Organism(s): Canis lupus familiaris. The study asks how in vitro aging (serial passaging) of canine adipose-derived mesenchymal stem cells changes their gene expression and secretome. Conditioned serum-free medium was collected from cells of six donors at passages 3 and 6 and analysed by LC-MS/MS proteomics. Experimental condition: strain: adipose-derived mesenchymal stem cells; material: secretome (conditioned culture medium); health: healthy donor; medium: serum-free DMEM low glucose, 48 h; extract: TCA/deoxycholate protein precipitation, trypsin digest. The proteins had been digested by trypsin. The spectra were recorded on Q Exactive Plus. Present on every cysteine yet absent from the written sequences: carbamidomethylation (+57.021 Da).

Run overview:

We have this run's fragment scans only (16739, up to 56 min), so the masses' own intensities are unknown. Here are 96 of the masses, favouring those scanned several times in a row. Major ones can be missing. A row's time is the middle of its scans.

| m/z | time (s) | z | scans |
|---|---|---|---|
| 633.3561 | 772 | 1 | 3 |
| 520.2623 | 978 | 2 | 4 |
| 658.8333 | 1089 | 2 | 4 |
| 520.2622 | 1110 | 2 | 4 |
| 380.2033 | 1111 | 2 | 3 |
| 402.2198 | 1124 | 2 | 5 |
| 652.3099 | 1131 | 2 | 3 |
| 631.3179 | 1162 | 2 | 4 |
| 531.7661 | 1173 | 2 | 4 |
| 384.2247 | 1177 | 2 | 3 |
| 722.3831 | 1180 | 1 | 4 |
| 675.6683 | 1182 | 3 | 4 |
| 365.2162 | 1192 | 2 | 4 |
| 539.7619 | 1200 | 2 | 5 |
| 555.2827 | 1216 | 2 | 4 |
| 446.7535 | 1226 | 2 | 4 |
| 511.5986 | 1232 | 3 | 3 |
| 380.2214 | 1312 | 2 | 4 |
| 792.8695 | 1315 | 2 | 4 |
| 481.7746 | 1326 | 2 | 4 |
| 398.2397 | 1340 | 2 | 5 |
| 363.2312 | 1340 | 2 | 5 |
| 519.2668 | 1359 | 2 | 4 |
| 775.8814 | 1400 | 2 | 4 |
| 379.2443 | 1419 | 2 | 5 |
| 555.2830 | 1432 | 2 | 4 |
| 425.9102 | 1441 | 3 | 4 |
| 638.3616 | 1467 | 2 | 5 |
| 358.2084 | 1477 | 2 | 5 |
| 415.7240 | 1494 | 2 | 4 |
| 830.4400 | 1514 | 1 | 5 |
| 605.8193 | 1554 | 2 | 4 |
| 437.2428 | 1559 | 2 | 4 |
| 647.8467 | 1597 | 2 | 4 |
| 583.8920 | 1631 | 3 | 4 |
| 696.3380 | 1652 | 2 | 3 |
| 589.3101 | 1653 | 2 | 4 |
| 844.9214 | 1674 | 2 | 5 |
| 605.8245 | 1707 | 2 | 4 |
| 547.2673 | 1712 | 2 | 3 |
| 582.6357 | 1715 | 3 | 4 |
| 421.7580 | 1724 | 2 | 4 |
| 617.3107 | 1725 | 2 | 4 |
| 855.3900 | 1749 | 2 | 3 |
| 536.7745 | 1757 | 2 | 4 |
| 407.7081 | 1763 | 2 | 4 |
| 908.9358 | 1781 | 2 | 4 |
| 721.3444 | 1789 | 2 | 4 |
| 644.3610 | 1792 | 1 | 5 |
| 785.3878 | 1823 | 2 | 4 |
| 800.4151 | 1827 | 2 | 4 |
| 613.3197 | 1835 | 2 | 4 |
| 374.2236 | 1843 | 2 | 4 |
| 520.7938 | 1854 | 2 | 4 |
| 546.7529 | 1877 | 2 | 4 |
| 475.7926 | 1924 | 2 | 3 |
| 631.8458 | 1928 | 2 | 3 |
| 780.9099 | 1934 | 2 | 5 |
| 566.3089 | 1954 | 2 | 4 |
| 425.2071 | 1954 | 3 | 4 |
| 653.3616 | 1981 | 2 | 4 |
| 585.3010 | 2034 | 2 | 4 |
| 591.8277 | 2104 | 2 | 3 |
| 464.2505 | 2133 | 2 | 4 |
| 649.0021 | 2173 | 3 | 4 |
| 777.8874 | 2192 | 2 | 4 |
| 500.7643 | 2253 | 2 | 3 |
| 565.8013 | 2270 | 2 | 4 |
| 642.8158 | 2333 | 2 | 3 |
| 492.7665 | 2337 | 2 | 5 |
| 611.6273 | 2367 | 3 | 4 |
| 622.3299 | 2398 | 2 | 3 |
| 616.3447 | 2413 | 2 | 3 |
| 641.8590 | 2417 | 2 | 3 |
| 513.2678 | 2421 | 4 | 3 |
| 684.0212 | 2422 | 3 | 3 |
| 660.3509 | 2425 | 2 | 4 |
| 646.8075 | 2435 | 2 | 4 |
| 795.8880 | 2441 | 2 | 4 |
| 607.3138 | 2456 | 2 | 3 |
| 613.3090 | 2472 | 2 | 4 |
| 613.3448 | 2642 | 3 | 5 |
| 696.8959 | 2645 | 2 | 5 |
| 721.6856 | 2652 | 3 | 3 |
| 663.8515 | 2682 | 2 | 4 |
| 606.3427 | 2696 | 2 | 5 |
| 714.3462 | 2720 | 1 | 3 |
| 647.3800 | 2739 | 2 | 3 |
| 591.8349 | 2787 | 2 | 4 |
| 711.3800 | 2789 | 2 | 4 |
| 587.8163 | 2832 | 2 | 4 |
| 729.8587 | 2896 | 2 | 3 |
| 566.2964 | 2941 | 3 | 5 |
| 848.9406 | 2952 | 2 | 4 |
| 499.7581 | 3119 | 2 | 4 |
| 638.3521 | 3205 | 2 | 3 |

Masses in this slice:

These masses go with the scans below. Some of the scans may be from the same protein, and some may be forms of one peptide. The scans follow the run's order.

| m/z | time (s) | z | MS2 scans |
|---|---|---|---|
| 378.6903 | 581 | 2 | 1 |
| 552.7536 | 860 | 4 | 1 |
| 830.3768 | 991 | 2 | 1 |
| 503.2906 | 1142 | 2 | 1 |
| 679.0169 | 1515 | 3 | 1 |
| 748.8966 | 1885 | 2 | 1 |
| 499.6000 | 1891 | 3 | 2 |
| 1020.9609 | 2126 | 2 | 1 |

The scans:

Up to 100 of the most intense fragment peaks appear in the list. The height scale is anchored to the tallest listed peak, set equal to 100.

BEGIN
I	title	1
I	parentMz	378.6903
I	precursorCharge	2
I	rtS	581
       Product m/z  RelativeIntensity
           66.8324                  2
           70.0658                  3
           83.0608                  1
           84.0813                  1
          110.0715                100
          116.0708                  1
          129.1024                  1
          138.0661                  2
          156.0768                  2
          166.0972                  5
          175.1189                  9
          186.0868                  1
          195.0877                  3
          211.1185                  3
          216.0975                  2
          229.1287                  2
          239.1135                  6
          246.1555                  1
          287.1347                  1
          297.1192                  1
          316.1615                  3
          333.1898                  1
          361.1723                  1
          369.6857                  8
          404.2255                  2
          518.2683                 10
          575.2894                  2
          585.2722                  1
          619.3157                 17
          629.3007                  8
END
What each peak is: y1 at 175.1189 | y2 at 246.1555 | y3 at 333.1898 | y4 at 404.2255 | y5 at 518.2683 | y6 at 619.3157 | b2 at 239.1135 | y2-NH3 at 229.1287 | y3-NH3 at 316.1615 | a2 at 211.1185 | p-H2O++ at 369.6857 | internal NA at 186.0868 | internal TN at 216.0975 | internal TNA at 287.1347 | imm. H at 110.0715
Candidate: HTNASAR, 0.99
From: Arp2/3 complex 34 kDa subunit (ARPC2, A0A8I3PPQ5)

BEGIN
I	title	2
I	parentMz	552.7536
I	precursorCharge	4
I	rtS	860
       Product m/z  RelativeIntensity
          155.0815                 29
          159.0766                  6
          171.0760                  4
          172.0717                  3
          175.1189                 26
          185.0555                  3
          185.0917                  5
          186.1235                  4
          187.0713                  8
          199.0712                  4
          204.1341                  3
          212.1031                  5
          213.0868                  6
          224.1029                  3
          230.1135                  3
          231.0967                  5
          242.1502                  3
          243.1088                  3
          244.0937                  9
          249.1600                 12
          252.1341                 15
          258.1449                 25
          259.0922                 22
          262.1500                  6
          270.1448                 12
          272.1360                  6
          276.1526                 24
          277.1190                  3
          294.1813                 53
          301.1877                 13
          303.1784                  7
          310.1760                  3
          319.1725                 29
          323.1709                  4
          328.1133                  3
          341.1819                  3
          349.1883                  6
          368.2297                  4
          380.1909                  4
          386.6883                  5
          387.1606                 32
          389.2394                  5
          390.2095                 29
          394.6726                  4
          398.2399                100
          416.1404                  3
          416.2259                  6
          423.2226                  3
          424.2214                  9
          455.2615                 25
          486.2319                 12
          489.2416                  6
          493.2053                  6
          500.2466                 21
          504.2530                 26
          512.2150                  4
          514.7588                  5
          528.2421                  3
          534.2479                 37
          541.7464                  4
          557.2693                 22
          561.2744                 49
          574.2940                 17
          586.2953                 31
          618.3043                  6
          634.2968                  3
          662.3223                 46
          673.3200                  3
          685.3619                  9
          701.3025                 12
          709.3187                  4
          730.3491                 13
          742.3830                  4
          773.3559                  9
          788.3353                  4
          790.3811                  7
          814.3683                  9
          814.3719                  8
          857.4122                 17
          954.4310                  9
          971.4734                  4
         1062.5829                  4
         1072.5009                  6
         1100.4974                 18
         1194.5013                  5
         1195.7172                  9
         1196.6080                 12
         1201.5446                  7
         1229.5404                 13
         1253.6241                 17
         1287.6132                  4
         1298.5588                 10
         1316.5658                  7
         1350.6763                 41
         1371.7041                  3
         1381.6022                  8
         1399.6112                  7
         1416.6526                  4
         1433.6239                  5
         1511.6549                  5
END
What each peak is: y1 at 175.1189 | y2 at 262.1500 | y3 at 319.1725 | y4 at 390.2095 | y5 at 504.2530 | y6 at 561.2744 | y7 at 662.3223 | y8 at 790.3811 | b2 at 272.1360 | b3 at 387.1606 | b4 at 500.2466 | b5 at 557.2693 | b6 at 685.3619 | b7 at 742.3830 | b8 at 857.4122 | b9++ at 486.2319 | b10 at 1100.4974 | b11 at 1229.5404 | b12 at 1316.5658 | b13++ at 709.3187 | y8-H2O++ at 386.6883 | b9-NH3 at 954.4310 | b10-H2O++ at 541.7464 | b12-H2O at 1298.5588 | b13-H2O at 1399.6112 | a10 at 1072.5009 | a11 at 1201.5446 | internal GNA at 243.1088 | internal GDNE at 416.1404
Candidate: RDDLGKGDNEESTQTGNAGSR at M+1, 0.99
From: Superoxide dismutase [Cu-Zn] (SOD1, Q8WNN6)

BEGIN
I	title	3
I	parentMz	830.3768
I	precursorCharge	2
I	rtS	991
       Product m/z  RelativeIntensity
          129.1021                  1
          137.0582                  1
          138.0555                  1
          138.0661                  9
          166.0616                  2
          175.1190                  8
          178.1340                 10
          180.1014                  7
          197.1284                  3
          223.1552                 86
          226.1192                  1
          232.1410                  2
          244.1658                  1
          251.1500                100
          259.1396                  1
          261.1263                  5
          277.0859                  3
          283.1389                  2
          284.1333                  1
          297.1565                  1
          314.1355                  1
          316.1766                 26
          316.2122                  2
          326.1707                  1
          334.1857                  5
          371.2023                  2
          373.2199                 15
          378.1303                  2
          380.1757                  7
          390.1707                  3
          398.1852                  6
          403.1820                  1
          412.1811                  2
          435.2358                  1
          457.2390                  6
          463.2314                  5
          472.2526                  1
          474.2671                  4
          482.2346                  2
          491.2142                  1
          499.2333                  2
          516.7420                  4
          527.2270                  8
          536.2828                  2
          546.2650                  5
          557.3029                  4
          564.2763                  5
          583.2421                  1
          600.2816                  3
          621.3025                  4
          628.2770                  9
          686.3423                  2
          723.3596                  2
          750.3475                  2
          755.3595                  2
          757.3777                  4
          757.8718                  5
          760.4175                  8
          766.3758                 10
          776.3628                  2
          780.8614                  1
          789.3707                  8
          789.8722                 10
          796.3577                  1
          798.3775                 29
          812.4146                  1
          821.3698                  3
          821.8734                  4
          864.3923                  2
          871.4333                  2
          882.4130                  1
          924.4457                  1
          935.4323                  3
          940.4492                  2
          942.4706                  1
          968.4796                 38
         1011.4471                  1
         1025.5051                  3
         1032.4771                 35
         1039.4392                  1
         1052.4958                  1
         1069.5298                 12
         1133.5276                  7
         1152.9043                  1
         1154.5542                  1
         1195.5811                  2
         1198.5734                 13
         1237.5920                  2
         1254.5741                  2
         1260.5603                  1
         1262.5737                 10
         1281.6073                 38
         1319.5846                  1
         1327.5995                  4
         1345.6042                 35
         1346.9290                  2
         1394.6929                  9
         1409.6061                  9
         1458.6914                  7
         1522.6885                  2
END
What each peak is: y1 at 175.1190 | y3 at 373.2199 | y4 at 474.2671 | y5 at 621.3025 | y6 at 750.3475 | y7 at 864.3923 | y8 at 935.4323 | y9 at 1032.4771 | y9++ at 516.7420 | y10 at 1133.5276 | y11 at 1262.5737 | y12 at 1409.6061 | y13 at 1522.6885 | b2 at 251.1500 | b3 at 398.1852 | b4 at 527.2270 | b5 at 628.2770 | y2-NH3 at 259.1396 | y4-NH3 at 457.2390 | y5-CH4SO at 557.3029 | y6-CH4SO at 686.3423 | y8-CH4SO at 871.4333 | y9-CH4SO at 968.4796 | y10-CH4SO at 1069.5298 | y11-CH4SO at 1198.5734 | y12-CH4SO at 1345.6042 | y13-CH4SO at 1458.6914 | b3-CH4SO at 334.1857 | b3-H2O at 380.1757 | b4-CH4SO at 463.2314 | b5-CH4SO at 564.2763 | a2 at 223.1552 | a4 at 499.2333 | a5 at 600.2816 | p-CH4SO++ at 798.3775 | p-H2O++ at 821.3698 | internal LM[+15.9949] at 261.1263 | internal M[+15.9949]E at 277.0859 | internal PAN at 283.1389 | internal M[+15.9949]ET at 378.1303 | internal LM[+15.9949]E at 390.1707 | internal PANE at 412.1811 | internal LM[+15.9949]ET at 491.2142 | p-H2O++ 13C at 821.8734
Candidate: HLM[+15.9949]ETPANEM[+15.9949]TPTR, 0.99
From: Cytosol aminopeptidase (LAP3, A0A8C0M6L4)

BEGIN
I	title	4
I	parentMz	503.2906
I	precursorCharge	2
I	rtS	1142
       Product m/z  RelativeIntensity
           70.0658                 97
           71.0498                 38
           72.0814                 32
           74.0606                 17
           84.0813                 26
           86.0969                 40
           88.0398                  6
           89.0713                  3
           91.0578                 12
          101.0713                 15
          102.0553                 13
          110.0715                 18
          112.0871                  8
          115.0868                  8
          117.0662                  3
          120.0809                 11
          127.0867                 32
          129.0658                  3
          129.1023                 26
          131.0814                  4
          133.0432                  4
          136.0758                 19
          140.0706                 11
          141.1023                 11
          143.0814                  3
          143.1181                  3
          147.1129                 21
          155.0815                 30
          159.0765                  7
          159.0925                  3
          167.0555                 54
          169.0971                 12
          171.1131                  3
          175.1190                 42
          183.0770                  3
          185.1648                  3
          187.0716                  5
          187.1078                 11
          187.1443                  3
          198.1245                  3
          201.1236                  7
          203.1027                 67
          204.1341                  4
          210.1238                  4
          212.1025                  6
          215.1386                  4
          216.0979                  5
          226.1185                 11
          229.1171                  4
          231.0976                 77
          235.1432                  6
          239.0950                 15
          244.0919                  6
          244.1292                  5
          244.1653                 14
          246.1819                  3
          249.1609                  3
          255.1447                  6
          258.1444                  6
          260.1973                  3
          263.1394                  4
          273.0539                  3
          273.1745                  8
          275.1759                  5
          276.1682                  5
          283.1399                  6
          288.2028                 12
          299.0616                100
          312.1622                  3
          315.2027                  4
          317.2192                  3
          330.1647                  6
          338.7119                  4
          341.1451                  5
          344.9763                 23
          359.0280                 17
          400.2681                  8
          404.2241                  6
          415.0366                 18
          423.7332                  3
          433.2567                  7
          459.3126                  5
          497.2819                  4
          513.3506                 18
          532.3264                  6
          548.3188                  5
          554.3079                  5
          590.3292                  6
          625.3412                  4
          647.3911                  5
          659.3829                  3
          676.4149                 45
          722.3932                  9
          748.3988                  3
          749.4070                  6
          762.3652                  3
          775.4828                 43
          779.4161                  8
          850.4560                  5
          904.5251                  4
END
What each peak is: y1 at 147.1129 | y2 at 244.1653 | y3 at 400.2681 | y4 at 513.3506 | y5 at 676.4149 | y5++ at 338.7119 | y6 at 775.4828 | y7 at 904.5251 | b2 at 231.0976 | b3 at 330.1647 | y1-H2O at 129.1023 | y5-NH3 at 659.3829 | a1 at 74.0606 | a2 at 203.1027 | internal YIR at 433.2567 | internal VYIR at 532.3264 | imm. P at 70.0658 | imm. V at 72.0814 | imm. K-NH3 at 84.0813 | imm. L/I at 86.0969 | imm. E at 102.0553 | imm. R-NH3 at 112.0871 | imm. Y at 136.0758
Candidate: TEVYIRPK, 0.99
From: Cytosol aminopeptidase (LAP3, A0A8C0M6L4)

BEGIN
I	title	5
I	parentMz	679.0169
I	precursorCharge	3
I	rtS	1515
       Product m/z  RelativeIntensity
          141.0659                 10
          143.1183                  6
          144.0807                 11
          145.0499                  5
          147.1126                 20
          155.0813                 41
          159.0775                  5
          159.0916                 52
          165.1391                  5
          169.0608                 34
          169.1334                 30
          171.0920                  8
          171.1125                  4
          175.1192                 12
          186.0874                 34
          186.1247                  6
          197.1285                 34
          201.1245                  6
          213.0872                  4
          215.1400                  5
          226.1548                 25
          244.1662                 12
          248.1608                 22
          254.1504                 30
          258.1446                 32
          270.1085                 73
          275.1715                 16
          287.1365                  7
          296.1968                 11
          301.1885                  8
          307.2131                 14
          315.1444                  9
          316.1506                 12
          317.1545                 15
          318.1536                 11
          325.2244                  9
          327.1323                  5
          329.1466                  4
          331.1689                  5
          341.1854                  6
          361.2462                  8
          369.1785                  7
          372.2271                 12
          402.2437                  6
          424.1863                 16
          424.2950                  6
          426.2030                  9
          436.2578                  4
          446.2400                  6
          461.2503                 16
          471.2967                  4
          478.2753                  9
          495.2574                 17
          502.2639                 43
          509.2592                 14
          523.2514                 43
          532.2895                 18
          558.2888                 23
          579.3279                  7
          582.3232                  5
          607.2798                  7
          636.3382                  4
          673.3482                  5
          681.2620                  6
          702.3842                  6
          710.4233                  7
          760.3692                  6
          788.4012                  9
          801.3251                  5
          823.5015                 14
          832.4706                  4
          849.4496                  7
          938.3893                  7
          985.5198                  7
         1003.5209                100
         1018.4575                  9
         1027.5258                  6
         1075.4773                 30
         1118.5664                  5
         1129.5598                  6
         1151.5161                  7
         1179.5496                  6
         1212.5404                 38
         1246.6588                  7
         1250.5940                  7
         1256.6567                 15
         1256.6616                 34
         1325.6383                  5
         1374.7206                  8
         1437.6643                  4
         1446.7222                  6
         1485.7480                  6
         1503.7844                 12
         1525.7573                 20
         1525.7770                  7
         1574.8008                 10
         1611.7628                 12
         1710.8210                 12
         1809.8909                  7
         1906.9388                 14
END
What each peak is: y1 at 147.1126 | y2 at 275.1715 | y3 at 461.2503 | y4 at 532.2895 | y5++ at 331.1689 | y9 at 1018.4575 | y10 at 1075.4773 | y11 at 1212.5404 | y12 at 1325.6383 | y15 at 1611.7628 | y16 at 1710.8210 | y17 at 1809.8909 | y18 at 1906.9388 | b2 at 226.1548 | b3 at 325.2244 | b4 at 424.2950 | b7 at 710.4233 | b8 at 823.5015 | b13 at 1246.6588 | b14 at 1374.7206 | b16 at 1574.8008 | y2-NH3 at 258.1446 | b3-H2O at 307.2131 | b15-H2O at 1485.7480 | p-NH3+++ at 673.3482 | internal SAQ at 287.1365 | internal PVV at 296.1968 | internal QEA at 329.1466 | internal PVVSAQ at 582.3232 | imm. W at 159.0916
Candidate: KPVVSAQLHGGGDQEAWQK, 0.99
From: Cytosol aminopeptidase (LAP3, A0A8C0M6L4)

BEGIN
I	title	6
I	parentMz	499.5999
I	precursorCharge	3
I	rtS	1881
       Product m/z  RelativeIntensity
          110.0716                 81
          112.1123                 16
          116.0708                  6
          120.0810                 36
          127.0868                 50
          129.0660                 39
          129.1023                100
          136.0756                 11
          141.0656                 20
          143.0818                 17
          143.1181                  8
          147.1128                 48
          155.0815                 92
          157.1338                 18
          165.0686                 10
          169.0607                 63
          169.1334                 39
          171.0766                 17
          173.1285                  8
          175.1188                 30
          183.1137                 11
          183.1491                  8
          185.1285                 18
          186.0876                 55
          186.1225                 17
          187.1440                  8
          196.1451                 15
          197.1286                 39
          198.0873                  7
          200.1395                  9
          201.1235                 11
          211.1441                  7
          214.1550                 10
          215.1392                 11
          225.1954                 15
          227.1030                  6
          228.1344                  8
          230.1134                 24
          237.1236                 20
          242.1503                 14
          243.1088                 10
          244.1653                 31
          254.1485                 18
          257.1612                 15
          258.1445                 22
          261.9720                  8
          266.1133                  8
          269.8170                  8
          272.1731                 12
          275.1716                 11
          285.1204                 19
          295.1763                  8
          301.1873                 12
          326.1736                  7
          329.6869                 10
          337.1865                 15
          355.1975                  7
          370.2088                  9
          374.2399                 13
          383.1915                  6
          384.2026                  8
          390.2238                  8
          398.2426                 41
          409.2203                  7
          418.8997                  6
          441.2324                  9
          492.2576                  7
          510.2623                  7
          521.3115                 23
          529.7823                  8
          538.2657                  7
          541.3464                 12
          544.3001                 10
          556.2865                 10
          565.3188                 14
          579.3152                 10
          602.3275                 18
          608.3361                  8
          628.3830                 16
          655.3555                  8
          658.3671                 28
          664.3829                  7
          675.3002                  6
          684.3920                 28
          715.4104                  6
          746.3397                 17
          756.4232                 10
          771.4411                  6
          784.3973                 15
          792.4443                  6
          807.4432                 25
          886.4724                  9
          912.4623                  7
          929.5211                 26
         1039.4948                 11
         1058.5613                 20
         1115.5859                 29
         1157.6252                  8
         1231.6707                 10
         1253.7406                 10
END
What each peak is: y1 at 147.1128 | y2 at 275.1716 | y3 at 374.2399 | y4 at 521.3115 | y5 at 658.3671 | y5++ at 329.6869 | y8 at 929.5211 | y9 at 1058.5613 | y9++ at 529.7823 | y10 at 1157.6252 | y10++ at 579.3152 | y11+++ at 418.8997 | b2 at 186.0876 | b3 at 243.1088 | y1-H2O at 129.1023 | y2-H2O at 257.1612 | y2-NH3 at 258.1445 | b2-NH3 at 169.0607 | internal GPV at 254.1485 | internal PVE at 326.1736 | internal GPVE at 383.1915 | internal HFV at 384.2026 | internal GTIH at 409.2203 | imm. H at 110.0716 | imm. F at 120.0810
Candidate: GQGPVEGTIHFVQK, 0.99
From: Superoxide dismutase [Cu-Zn] (SOD1, Q8WNN6)

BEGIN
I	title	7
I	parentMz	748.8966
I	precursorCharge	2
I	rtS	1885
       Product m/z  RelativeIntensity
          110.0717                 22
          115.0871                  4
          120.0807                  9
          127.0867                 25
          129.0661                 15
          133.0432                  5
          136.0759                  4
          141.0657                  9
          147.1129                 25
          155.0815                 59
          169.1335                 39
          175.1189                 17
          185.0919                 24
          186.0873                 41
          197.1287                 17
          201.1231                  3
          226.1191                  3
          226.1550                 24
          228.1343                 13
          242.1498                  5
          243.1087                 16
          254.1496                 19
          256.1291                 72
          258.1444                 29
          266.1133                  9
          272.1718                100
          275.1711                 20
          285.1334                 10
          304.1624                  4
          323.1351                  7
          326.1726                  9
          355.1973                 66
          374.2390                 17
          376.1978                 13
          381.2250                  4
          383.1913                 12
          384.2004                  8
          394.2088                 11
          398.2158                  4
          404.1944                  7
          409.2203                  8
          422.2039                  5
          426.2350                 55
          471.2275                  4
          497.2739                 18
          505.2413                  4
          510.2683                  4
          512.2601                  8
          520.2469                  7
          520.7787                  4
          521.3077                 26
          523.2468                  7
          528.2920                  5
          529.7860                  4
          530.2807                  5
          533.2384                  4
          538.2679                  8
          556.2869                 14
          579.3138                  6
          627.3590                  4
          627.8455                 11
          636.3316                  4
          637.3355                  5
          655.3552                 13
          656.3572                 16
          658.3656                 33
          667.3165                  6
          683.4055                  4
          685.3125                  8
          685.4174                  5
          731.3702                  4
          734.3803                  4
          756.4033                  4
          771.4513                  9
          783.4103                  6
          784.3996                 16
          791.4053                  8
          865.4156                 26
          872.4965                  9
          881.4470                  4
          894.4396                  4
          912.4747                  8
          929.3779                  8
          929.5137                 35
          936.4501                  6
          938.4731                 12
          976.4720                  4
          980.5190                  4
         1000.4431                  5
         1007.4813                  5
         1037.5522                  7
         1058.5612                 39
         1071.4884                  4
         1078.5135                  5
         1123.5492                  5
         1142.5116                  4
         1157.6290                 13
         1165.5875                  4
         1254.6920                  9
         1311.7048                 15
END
The same neutral mass as scan 6, in a different charge state and at about the same time. Shared peaks include that scan's y3, y4, y5, y8, y9, y9++, y10 and y10++.
What each peak is: y1 at 147.1129 | y2 at 275.1711 | y3 at 374.2390 | y4 at 521.3077 | y5 at 658.3656 | y6 at 771.4513 | y7 at 872.4965 | y8 at 929.5137 | y9 at 1058.5612 | y9++ at 529.7860 | y10 at 1157.6290 | y10++ at 579.3138 | y11 at 1254.6920 | y11++ at 627.8455 | y12 at 1311.7048 | y12++ at 656.3572 | b2 at 186.0873 | b3 at 243.1087 | b11 at 1123.5492 | y2-NH3 at 258.1444 | y9-H2O++ at 520.7787 | b4-NH3 at 323.1351 | b5-NH3 at 422.2039 | internal GPV at 254.1496 | internal PVE at 326.1726 | internal GPVE at 383.1913 | internal HFV at 384.2004 | internal IHF at 398.2158 | internal GTIH at 409.2203 | internal HFVQ at 512.2601 | imm. H at 110.0717 | imm. F at 120.0807
Candidate: GQGPVEGTIHFVQK, 0.99
From: Superoxide dismutase [Cu-Zn] (SOD1, Q8WNN6)

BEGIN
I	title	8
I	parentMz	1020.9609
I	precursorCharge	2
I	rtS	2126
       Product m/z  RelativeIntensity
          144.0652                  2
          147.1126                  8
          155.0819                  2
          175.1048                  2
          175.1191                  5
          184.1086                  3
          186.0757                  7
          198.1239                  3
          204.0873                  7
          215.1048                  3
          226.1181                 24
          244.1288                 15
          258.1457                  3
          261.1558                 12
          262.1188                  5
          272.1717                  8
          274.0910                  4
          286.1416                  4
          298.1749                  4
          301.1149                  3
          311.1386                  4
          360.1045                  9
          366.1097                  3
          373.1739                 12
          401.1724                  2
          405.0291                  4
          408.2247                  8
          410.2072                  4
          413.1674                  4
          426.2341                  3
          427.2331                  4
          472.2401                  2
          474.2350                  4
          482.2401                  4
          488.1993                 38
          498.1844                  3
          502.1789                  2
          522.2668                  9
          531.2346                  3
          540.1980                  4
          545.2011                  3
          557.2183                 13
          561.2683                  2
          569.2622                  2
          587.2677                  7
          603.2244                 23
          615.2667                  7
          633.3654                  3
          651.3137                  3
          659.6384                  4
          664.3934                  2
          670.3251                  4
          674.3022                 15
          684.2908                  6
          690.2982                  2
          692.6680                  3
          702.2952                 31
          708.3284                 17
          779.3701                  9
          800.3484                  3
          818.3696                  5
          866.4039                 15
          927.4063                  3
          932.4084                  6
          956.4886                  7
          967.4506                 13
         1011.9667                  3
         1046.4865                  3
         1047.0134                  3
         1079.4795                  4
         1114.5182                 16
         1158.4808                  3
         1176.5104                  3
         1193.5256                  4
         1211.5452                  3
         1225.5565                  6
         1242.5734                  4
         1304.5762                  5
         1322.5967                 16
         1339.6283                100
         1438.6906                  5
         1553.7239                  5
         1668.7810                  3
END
What each peak is: y1 at 147.1126 | y2 at 261.1558 | y3 at 408.2247 | y4 at 522.2668 | y5 at 651.3137 | y6 at 708.3284 | y7 at 779.3701 | y8 at 866.4039 | y9 at 967.4506 | y10 at 1114.5182 | y11 at 1242.5734 | y12 at 1339.6283 | y12++ at 670.3251 | y13 at 1438.6906 | y14 at 1553.7239 | b2 at 244.1288 | b3 at 373.1739 | b4 at 488.1993 | b5 at 603.2244 | b6 at 702.2952 | b8 at 927.4063 | y11-NH3 at 1225.5565 | y12-NH3 at 1322.5967 | b2-H2O at 226.1181 | b6-H2O at 684.2908 | a6 at 674.3022 | p-H2O++ at 1011.9667 | internal DV at 215.1048 | internal KE at 258.1457 | internal NF at 262.1188 | internal GEN at 301.1149 | internal EDD at 360.1045 | internal PQFT at 474.2350 | internal PQFTS at 561.2683
Candidate: DKEDDVPQFTSAGENFNK, 0.99
From: Cytosol aminopeptidase (LAP3, A0A8C0M6L4)

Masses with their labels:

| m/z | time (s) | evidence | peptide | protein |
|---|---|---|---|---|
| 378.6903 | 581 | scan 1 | HTNASAR | ARPC2 |
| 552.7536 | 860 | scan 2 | RDDLGKGDNEESTQTGNAGSR at M+1 | SOD1 |
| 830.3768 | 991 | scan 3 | HLM[+15.9949]ETPANEM[+15.9949]TPTR | LAP3 |
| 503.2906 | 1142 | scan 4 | TEVYIRPK | LAP3 |
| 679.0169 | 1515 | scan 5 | KPVVSAQLHGGGDQEAWQK | LAP3 |
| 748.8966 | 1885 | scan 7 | GQGPVEGTIHFVQK | SOD1 |
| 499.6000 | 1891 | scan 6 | GQGPVEGTIHFVQK | SOD1 |
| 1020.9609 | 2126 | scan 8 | DKEDDVPQFTSAGENFNK | LAP3 |

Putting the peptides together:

- Scans 2, 6 and 7: 2 peptides of Superoxide dismutase [Cu-Zn] (SOD1, Q8WNN6). These scans cover residues 11-24 and 123-143 of its 153 residues.
- Scans 3, 4, 5 and 8: 4 peptides of Cytosol aminopeptidase (LAP3, A0A8C0M6L4). These scans cover residues 44-61, 170-188, 201-214 and 230-237 of its 519 residues.